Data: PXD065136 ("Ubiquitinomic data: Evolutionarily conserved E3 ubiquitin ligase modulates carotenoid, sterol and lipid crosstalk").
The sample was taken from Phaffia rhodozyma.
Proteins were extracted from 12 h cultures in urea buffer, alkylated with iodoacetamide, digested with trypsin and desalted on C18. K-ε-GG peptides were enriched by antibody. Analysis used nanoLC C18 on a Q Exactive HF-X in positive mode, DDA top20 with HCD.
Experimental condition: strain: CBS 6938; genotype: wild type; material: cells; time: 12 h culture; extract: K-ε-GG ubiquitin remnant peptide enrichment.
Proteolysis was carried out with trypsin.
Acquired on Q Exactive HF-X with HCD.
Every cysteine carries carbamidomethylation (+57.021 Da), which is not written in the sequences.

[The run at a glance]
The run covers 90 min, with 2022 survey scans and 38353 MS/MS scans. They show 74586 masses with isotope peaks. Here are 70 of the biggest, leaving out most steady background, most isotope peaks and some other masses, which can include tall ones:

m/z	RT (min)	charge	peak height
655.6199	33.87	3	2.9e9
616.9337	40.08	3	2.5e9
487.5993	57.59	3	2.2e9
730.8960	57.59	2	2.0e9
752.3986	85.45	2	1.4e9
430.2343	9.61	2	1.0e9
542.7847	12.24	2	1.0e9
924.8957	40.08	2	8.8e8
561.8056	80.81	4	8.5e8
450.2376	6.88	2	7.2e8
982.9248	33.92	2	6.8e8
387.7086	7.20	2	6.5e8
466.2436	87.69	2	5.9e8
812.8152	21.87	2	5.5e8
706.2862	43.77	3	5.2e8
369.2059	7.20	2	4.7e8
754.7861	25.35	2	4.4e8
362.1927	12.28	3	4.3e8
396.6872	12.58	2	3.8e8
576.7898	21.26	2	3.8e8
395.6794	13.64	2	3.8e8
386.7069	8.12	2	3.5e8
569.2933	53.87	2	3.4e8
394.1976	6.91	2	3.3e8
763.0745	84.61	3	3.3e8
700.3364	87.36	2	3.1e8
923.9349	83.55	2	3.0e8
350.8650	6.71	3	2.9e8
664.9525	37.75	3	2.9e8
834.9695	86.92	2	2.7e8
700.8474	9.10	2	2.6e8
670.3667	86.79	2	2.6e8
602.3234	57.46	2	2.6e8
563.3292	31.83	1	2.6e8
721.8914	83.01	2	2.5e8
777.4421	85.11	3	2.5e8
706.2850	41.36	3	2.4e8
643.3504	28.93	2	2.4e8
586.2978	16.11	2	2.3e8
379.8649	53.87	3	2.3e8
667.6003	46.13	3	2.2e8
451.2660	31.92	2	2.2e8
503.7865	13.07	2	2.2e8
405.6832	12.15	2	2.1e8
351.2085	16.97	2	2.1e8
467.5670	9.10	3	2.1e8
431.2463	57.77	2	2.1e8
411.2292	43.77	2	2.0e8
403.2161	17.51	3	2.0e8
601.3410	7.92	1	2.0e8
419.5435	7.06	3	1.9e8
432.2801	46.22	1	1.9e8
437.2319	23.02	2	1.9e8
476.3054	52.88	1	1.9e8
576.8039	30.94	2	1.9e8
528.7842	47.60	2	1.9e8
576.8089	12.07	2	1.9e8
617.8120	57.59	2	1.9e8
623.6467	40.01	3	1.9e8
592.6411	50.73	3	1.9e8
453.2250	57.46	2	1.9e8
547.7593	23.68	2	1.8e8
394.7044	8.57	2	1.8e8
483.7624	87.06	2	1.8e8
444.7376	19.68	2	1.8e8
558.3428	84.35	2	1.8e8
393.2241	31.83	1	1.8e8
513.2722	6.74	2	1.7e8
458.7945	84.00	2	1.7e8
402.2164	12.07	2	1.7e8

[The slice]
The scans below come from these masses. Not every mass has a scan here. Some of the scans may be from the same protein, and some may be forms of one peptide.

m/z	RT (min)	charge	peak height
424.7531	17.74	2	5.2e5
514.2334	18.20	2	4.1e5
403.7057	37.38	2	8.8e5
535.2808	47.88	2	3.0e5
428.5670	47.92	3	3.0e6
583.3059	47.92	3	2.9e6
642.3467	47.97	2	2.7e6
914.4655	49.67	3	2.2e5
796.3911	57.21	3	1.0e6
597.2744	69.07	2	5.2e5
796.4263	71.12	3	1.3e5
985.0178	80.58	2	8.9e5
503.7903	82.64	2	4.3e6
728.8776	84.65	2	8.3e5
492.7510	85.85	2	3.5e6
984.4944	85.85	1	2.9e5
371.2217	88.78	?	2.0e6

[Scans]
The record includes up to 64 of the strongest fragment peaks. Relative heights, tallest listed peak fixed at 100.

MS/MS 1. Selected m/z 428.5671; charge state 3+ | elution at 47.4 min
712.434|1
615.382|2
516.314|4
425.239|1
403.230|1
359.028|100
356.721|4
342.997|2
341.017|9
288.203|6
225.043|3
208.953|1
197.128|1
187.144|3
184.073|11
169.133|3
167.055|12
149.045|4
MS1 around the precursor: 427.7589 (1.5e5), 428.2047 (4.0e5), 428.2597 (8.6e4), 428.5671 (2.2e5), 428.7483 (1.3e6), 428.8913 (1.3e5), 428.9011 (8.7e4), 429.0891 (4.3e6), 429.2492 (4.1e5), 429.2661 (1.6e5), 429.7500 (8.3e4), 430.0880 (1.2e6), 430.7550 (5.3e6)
Peptide: TINALHQSFPR
Assignment confidence: about even
Identified fragments: a2 at 187.144 | b2-H2O at 197.128
Probable co-eluting peptide: SGPVIDIR, 2+, precursor 428.75. Ions: y2 at 288.203 | y3 at 403.230 | y4 at 516.314 | y5 at 615.382 | y6 at 712.434

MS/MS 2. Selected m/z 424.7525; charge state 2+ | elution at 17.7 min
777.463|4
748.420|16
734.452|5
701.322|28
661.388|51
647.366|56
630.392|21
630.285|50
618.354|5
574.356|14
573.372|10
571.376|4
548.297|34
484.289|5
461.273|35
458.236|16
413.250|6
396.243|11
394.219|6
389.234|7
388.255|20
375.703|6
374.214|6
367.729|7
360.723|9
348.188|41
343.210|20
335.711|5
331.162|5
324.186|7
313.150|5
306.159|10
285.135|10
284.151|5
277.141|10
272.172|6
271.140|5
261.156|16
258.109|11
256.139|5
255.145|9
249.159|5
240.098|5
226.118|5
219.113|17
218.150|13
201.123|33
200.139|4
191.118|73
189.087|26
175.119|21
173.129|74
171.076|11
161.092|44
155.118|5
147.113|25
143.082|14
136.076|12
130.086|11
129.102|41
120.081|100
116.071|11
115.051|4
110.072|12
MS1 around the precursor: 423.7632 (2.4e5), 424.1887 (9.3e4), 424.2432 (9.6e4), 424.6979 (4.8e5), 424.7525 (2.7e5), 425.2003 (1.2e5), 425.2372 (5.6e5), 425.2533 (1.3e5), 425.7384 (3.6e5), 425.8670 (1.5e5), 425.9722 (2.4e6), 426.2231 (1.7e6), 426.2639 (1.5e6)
Peptide: AFK[GG]GIAK
Assignment confidence: almost certain
Identified fragments: imm F at 120.081 | a2 at 191.118 | y1-H2O at 129.102 | y2-NH3 at 201.123 | y1 at 147.113 | y5 at 630.392 | y4 at 388.255 | b2 at 219.113 | y2 at 218.150 | y1-NH3 at 130.086 | y6(2+) at 389.234 | int(K[GG]GI) at 413.250 | int(K[GG]GIA) at 484.289 | y6 at 777.463 | y2-H2O at 200.139
Probable co-eluting peptide: TSSLISNK, 2+, precursor 425.24. Ions: b2 at 189.087 | y2 at 261.156 | y3 at 348.188 | y4 at 461.273 | y5 at 574.356 | y6 at 661.388 | y7 at 748.420

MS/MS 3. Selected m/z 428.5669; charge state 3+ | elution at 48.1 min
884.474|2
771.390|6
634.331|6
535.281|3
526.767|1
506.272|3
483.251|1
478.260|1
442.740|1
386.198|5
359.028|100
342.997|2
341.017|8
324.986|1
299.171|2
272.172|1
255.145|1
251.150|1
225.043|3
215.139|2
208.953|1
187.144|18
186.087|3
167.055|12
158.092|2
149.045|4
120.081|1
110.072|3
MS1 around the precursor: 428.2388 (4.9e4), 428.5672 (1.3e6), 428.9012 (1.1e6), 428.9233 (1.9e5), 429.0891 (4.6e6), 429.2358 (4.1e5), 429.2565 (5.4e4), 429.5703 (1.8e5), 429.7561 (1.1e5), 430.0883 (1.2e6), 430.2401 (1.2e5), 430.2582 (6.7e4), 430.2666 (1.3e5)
Peptide: TINALHQSFPR
Assignment confidence: almost certain
Identified fragments: a2 at 187.144 | y5 at 634.331 | y6 at 771.390 | y6(2+) at 386.198 | y9(2+) at 535.281 | imm H at 110.072 | y4 at 506.272 | y1-NH3 at 158.092 | int(INA) at 299.171 | b2 at 215.139 | y7 at 884.474 | y9-NH3(2+) at 526.767 | y7(2+) at 442.740 | y2 at 272.172 | y8(2+) at 478.260 | imm F at 120.081 | y2-NH3 at 255.145

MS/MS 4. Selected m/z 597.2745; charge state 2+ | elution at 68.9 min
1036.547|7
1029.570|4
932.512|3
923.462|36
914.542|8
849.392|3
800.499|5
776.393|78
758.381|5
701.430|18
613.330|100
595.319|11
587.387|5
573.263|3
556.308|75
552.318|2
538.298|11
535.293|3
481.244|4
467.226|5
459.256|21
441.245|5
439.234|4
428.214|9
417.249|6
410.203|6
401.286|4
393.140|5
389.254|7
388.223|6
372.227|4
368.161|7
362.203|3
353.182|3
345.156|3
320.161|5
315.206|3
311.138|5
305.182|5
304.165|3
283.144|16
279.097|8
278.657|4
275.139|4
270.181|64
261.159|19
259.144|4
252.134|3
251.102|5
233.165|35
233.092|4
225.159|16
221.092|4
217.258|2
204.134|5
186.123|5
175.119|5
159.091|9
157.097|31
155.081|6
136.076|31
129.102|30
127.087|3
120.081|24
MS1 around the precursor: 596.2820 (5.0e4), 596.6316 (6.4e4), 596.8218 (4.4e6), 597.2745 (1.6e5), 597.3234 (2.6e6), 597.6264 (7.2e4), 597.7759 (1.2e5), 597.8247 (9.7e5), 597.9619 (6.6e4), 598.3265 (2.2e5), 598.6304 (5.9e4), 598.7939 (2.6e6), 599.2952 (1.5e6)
Peptide: no peptide assigned

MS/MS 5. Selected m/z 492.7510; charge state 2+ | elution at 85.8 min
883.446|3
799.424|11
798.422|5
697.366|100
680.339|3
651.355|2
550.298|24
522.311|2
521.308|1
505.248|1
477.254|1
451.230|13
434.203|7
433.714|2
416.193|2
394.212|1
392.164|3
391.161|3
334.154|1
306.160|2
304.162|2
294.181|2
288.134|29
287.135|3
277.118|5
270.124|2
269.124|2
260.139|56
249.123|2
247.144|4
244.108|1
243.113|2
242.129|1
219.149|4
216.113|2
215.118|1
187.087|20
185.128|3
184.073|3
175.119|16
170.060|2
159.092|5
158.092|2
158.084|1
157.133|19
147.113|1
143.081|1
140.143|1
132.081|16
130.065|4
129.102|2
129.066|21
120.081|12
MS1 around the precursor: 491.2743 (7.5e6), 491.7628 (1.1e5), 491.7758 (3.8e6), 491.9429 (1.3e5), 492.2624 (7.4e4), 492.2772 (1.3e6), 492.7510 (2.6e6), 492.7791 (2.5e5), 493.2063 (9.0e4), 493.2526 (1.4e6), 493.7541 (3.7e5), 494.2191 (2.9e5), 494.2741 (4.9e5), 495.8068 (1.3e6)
Peptide: TWFVFER
Assignment confidence: almost certain
Identified fragments: y5 at 697.366 | a2 at 260.139 | b2 at 288.134 | y4 at 550.298 | y1 at 175.119 | y3 at 451.230 | imm F at 120.081 | y3-NH3 at 434.203 | int(FE) at 277.118 | imm W at 159.092 | int(FV) at 247.144 | int(FV-CO) at 219.149 | y2-NH3 at 287.135 | y6 at 883.446 | y5-NH3 at 680.339 | y2 at 304.162 | int(FE-CO) at 249.123 | b2-H2O at 270.124 | y6-NH3(2+) at 433.714 | y1-NH3 at 158.092 | int(WF-CO) at 306.160 | int(FVF) at 394.212 | int(WF) at 334.154

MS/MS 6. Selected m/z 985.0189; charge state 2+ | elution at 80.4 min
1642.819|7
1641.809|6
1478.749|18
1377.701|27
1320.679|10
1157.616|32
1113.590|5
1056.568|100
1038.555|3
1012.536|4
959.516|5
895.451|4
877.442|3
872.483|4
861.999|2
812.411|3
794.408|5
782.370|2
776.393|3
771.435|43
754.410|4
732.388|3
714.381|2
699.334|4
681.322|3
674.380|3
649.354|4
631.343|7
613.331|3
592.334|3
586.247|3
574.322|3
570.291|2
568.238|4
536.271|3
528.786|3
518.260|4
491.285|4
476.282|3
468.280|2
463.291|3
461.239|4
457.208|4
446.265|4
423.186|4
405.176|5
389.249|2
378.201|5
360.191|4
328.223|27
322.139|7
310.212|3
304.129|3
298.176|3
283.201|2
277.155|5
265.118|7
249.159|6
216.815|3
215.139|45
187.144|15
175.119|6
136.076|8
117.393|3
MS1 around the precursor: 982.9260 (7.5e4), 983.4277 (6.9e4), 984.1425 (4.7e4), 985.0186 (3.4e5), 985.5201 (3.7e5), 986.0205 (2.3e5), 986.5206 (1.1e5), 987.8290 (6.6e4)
Peptide: TLLYTGYTPSTPPTSTIR
Assignment confidence: almost certain
Identified fragments: y10 at 1056.568 | b2 at 215.139 | y7 at 771.435 | y11 at 1157.616 | b3 at 328.223 | y13 at 1377.701 | y14 at 1478.749 | a2 at 187.144 | y12 at 1320.679 | imm Y at 136.076 | b6-H2O at 631.343 | int(YTG) at 322.139 | y15 isotope at 1642.819 | int(YT) at 265.118 | int(LY-CO) at 249.159 | y1 at 175.119 | y15 at 1641.809 | y9 at 959.516 | int(LYT) at 378.201 | int(LY) at 277.155 | b7-H2O at 794.408 | b4 at 491.285 | y7-NH3 at 754.410 | y8 at 872.483 | int(LYT-H2O) at 360.191 | b6 at 649.354 | int(TGYT) at 423.186 | b8-H2O at 895.451 | y10(2+) at 528.786 | a4 at 463.291 | b5-H2O at 574.322 | y4 at 476.282 | y6 at 674.380 | y10-H2O at 1038.555 | b5 at 592.334 | b3-H2O at 310.212 | b7 at 812.411 | int(YTG-H2O) at 304.129 | y3 at 389.249

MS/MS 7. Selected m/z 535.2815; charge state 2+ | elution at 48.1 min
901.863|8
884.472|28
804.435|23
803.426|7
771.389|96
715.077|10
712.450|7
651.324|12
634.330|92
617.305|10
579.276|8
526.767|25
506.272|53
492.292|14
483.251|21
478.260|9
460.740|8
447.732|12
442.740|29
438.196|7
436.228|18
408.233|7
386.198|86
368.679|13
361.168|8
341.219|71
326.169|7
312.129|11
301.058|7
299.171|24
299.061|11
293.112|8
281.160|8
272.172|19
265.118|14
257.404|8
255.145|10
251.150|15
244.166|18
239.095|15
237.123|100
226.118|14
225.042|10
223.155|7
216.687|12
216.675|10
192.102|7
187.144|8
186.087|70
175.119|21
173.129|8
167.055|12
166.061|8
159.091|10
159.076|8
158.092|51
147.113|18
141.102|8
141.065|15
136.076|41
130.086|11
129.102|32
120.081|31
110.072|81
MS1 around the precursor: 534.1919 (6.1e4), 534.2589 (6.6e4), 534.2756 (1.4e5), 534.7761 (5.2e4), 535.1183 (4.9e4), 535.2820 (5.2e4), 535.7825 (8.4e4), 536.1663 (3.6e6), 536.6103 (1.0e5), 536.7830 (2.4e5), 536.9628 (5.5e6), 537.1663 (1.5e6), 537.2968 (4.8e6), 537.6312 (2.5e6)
Relative to scan 3, the neutral mass is about 214.13 Da lighter. Recurring here: scan 3's y2, y4, y5, y6, y6(2+), y7, y7(2+) and y8(2+).
Peptide: NALHQSFPR
Assignment confidence: almost certain
Identified fragments: y6 at 771.389 | y5 at 634.330 | y6(2+) at 386.198 | imm H at 110.072 | b2 at 186.087 | y4 at 506.272 | a2 at 158.092 | imm F at 120.081 | y7(2+) at 442.740 | y7 at 884.472 | precursor-NH3(2+) at 526.767 | b3 at 299.171 | y1 at 175.119 | y2 at 272.172 | b4 at 436.228 | int(LH) at 251.150 | b6 at 651.324 | y2-NH3 at 255.145 | y5-NH3 at 617.305 | y8(2+) at 478.260 | b3-H2O at 281.160 | int(LH-CO) at 223.155 | a4 at 408.233

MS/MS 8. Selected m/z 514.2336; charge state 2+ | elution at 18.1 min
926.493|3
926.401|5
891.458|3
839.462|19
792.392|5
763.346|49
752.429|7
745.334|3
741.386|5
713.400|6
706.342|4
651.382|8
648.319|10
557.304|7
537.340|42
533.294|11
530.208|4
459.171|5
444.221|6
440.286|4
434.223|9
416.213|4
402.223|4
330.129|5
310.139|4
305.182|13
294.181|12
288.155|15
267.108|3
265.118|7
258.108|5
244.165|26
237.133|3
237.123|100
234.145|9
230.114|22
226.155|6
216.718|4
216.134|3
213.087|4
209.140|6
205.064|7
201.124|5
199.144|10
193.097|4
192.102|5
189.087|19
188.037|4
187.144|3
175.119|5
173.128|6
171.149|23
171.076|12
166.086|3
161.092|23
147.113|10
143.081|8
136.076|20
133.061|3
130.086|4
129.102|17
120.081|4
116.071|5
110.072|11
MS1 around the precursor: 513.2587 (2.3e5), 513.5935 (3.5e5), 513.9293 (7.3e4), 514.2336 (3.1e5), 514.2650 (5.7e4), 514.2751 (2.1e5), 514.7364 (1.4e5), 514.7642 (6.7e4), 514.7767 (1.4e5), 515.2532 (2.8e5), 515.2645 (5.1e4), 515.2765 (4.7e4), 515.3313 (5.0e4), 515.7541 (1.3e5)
Peptide: TYDDVEASK
Assignment confidence: almost certain
Identified fragments: a2 at 237.123 | y7 at 763.346 | imm Y at 136.076 | y1-H2O at 129.102 | y3-NH3 at 288.155 | y3 at 305.182 | y5 at 533.294 | y1 at 147.113 | y6 at 648.319 | y4 at 434.223 | y2 at 234.145 | b2 at 265.118 | y8 at 926.401 | int(DDVE) at 459.171 | int(DDV) at 330.129 | y4-H2O at 416.213 | y1-NH3 at 130.086 | y2-H2O at 216.134 | y7-H2O at 745.334
Probable co-eluting peptide: TSSTNPPVPK, 2+, precursor 514.28. Ions: b2 at 189.087 | y2 at 244.165 | y4 at 440.286 | y5 at 537.340 | y6 at 651.382 | y7 at 752.429 | y8 at 839.462 | y9 at 926.493

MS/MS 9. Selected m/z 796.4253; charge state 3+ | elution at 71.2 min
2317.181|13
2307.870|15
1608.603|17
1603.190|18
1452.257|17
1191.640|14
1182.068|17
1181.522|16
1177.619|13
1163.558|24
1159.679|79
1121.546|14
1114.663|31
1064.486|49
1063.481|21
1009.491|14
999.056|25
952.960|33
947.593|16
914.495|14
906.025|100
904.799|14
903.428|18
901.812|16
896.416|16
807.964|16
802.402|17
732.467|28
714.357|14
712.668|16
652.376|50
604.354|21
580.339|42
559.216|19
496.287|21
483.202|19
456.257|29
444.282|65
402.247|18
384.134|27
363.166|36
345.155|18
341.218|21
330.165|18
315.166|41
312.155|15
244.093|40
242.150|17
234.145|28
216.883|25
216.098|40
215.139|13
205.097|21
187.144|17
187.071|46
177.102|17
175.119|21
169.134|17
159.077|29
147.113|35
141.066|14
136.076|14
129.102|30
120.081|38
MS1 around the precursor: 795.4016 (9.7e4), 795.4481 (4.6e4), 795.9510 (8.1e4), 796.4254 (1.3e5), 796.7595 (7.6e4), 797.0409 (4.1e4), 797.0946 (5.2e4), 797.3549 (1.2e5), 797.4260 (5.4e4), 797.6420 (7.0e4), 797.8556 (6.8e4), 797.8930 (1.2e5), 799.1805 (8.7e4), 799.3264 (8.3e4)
Peptide: GEGFGEPVGK[GG]GVPDSKPIYLVK
Assignment confidence: highly likely
Identified fragments: y16(2+) at 906.025 | y10 at 1159.679 | int(PVGK[GG]GV) at 652.376 | b2 at 187.071 | y10(2+) at 580.339 | a3 at 216.098 | b3 at 244.093 | imm F at 120.081 | y1 at 147.113 | y1-H2O at 129.102 | int(VGK[GG]G) at 456.257 | a2 at 159.077 | y6 at 732.467 | y18(2+) at 999.056 | int(PVGK[GG]) at 496.287 | b6-H2O at 559.216 | y14(2+) at 807.964 | y8 at 947.593 | int(VPD) at 312.155 | imm Y at 136.076

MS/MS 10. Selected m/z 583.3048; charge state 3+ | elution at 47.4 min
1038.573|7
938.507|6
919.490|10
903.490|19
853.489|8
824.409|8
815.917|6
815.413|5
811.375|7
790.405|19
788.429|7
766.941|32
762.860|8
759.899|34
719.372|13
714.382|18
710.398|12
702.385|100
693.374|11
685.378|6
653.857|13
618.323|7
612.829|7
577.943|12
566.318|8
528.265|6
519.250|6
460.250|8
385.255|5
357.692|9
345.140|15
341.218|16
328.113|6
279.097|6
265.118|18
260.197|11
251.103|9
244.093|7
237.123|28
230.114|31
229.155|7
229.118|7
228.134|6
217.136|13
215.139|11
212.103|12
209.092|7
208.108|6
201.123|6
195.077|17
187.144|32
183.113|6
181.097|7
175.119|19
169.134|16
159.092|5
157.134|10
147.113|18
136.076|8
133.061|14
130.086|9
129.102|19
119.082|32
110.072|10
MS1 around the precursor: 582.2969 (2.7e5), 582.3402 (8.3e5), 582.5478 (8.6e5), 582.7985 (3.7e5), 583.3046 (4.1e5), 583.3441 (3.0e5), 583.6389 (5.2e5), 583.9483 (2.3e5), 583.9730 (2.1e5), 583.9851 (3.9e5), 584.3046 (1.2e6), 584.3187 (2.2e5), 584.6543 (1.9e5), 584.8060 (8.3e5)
Peptide: TQDPTTRPSFQASALK
Assignment confidence: highly likely
Identified fragments: y13(2+) at 702.385 | y14(2+) at 759.899 | b2 at 230.114 | y1-H2O at 129.102 | y1 at 147.113 | b3 at 345.140 | y12(2+) at 653.857 | b2-H2O at 212.103 | y2 at 260.197 | y13-H2O(2+) at 693.374 | y1-NH3 at 130.086 | y4-NH3(2+) at 201.123 | y15-NH3(2+) isotope at 815.917 | b3-NH3 at 328.113 | y15-NH3(2+) at 815.413
Probable co-eluting peptide: TYLATVTENR, 2+, precursor 584.30. Ions: y1 at 175.119 | b2 at 265.118 | y4 at 519.250 | y5 at 618.323 | y6 at 719.372 | y7 at 790.405 | y8 at 903.490

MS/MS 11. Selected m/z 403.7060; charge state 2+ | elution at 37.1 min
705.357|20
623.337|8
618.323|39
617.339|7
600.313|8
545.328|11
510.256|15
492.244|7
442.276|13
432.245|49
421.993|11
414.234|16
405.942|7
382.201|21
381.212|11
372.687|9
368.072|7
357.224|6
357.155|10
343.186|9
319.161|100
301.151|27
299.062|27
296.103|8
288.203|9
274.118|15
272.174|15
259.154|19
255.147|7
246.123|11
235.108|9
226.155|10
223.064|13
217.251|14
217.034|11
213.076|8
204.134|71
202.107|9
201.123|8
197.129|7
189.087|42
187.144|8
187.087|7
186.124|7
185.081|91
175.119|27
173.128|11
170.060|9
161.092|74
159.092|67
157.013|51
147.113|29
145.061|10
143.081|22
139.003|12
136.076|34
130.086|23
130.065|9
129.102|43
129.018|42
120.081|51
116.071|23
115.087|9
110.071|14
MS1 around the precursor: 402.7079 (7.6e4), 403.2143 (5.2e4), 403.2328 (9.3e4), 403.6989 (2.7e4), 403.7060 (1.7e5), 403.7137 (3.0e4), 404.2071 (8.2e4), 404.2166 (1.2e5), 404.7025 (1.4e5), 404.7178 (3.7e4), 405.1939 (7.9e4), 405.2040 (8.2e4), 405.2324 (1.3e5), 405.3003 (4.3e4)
Peptide: unassigned

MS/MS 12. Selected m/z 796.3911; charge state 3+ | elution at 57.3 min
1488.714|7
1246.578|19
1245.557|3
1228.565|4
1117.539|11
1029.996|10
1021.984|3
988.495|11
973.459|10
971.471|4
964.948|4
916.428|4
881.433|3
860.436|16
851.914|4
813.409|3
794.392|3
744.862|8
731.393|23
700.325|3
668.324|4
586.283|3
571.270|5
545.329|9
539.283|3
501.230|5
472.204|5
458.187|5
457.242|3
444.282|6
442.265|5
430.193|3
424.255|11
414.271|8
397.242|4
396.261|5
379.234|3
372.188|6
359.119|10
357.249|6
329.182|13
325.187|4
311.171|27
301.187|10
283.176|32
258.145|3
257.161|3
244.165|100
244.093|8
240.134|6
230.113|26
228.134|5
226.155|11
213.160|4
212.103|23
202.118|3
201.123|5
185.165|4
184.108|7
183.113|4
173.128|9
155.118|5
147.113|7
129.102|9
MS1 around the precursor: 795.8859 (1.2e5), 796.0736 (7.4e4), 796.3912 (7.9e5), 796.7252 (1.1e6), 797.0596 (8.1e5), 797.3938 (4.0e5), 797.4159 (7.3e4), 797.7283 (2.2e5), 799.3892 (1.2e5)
Peptide: AGTVLNEDVK[GG]EEQEGETSIPK
Assignment confidence: almost certain
Identified fragments: y2 at 244.165 | b4-H2O at 311.171 | b3 at 230.113 | y7 at 731.393 | b3-H2O at 212.103 | y11 at 1246.578 | y8 at 860.436 | b4 at 329.182 | y9 at 988.495 | y2-H2O at 226.155 | b5-H2O at 424.255 | y10 at 1117.539 | y16(2+) at 973.459 | a4 at 301.187 | int(NED) at 359.119 | y17(2+) at 1029.996 | y5 at 545.329 | int(TV-CO) at 173.128 | y1-H2O at 129.102 | a5 at 414.271 | y12(2+) at 744.862 | int(NE) at 244.093 | y12 at 1488.714 | y1 at 147.113 | int(GTV-H2O) at 240.134 | y3 at 357.249 | int(K[GG]E) at 372.188 | y4 at 444.282 | int(NEDV) at 458.187 | int(LNED) at 472.204 | int(TV) at 201.123 | b5 at 442.265 | int(K[GG]EE) at 501.230 | int(LN) at 228.134 | int(TV-H2O) at 183.113 | y15(2+) at 916.428 | int(VL-CO) at 185.165 | y14(2+) at 851.914 | int(VL) at 213.160 | y11-H2O at 1228.565 | y9-NH3 at 971.471 | b7-NH3 at 668.324 | y16-NH3(2+) at 964.948 | a3 at 202.118 | int(GTV) at 258.145 | b6-NH3 at 539.283 | int(DVK[GG]) at 457.242 | int(EDVK[GG]) at 586.283 | y13(2+) at 794.392 | b9-H2O at 881.433

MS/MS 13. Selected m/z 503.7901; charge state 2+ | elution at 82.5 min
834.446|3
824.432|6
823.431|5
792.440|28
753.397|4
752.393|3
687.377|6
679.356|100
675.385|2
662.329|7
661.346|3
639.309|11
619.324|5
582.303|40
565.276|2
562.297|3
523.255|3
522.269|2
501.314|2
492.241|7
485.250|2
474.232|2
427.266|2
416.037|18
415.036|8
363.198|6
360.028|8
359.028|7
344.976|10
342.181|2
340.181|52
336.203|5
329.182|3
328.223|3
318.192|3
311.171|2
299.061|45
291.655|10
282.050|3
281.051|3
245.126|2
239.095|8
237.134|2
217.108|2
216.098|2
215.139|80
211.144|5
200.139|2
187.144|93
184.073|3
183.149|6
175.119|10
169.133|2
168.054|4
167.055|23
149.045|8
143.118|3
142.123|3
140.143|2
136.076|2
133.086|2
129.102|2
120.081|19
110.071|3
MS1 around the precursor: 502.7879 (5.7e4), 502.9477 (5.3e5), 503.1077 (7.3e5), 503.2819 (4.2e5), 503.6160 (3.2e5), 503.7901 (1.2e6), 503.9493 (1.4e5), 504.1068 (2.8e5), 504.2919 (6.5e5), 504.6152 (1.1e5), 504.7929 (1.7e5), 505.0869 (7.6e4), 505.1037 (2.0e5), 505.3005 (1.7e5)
Peptide: TLLPPFYR
Assignment confidence: almost certain
Identified fragments: y5 at 679.356 | a2 at 187.144 | b2 at 215.139 | y5(2+) at 340.181 | y4 at 582.303 | y6 at 792.440 | imm F at 120.081 | y4(2+) at 291.655 | y1 at 175.119 | y5-NH3 at 662.329 | int(LP-CO) at 183.149 | int(LP) at 211.144 | b3 at 328.223 | y3 at 485.250 | y4-NH3 at 565.276 | imm Y at 136.076 | int(PPF) at 342.181

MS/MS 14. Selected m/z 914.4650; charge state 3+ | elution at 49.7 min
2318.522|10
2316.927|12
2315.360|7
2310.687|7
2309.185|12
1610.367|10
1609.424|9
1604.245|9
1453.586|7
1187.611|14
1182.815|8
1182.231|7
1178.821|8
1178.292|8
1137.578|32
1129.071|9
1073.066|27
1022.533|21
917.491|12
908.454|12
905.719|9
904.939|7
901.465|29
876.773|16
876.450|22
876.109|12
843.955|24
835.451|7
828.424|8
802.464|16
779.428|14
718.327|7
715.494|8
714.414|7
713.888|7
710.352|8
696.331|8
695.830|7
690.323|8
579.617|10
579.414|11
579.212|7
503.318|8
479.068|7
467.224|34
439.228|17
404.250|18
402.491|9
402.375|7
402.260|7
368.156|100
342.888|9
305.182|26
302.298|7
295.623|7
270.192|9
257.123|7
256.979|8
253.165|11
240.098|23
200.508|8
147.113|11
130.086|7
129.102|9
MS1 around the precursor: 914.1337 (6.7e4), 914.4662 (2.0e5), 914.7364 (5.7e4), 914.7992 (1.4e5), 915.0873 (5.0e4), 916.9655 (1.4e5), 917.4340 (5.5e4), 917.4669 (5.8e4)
Peptide: unassigned

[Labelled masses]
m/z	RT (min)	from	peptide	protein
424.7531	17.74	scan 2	AFK[GG]GIAK	RNA polymerase II, subunit POLR2C/RPB3 (A0A0F7SS01)
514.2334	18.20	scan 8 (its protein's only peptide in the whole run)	TYDDVEASK	Putative u4/u6 small nuclear ribonucleoprotein (A0A0F7SNE9) (rests on one peptide)
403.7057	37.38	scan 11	unknown	-
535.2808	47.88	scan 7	NALHQSFPR	Predicted importin 9 (A0A0F7SGH0)
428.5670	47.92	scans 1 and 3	TINALHQSFPR	Predicted importin 9 (A0A0F7SGH0)
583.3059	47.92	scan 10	TQDPTTRPSFQASALK	Tetratricopeptide repeat-containing domain (A0A0F7SI76)
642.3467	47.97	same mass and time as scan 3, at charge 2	TINALHQSFPR	Predicted importin 9 (A0A0F7SGH0)
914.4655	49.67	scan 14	unknown	-
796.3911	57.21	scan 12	AGTVLNEDVK[GG]EEQEGETSIPK	Tetratricopeptide repeat-containing domain (A0A0F7SI76)
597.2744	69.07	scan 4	unknown	-
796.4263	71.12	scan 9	GEGFGEPVGK[GG]GVPDSKPIYLVK	RNA polymerase II, subunit POLR2C/RPB3 (A0A0F7SS01)
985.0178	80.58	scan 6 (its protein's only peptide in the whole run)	TLLYTGYTPSTPPTSTIR	Phospholipid/glycerol acyltransferase domain-containing protein (A0A0F7SQS0) (rests on one peptide)
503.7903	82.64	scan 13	TLLPPFYR	Predicted importin 9 (A0A0F7SGH0)
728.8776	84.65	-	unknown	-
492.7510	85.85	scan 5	TWFVFER	Tetratricopeptide repeat-containing domain (A0A0F7SI76)
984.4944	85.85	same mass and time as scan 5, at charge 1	TWFVFER	Tetratricopeptide repeat-containing domain (A0A0F7SI76)
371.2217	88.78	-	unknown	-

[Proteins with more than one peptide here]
- Scans 2 and 9: 2 peptides of RNA polymerase II, subunit POLR2C/RPB3 (A0A0F7SS01, Phaffia rhodozyma). These scans cover residues 152-173 and 186-192 of its 346 residues.
- Scans 3, 7 and 13: 3 peptides of Predicted importin 9 (A0A0F7SGH0, Phaffia rhodozyma). These scans cover residues 267-277 and 297-304 of its 1081 residues. Scan 1 may belong here too.
- Scans 5, 10 and 12: 3 peptides of Tetratricopeptide repeat-containing domain (A0A0F7SI76, Phaffia rhodozyma). These scans cover residues 309-315, 602-617 and 707-727 of its 1226 residues.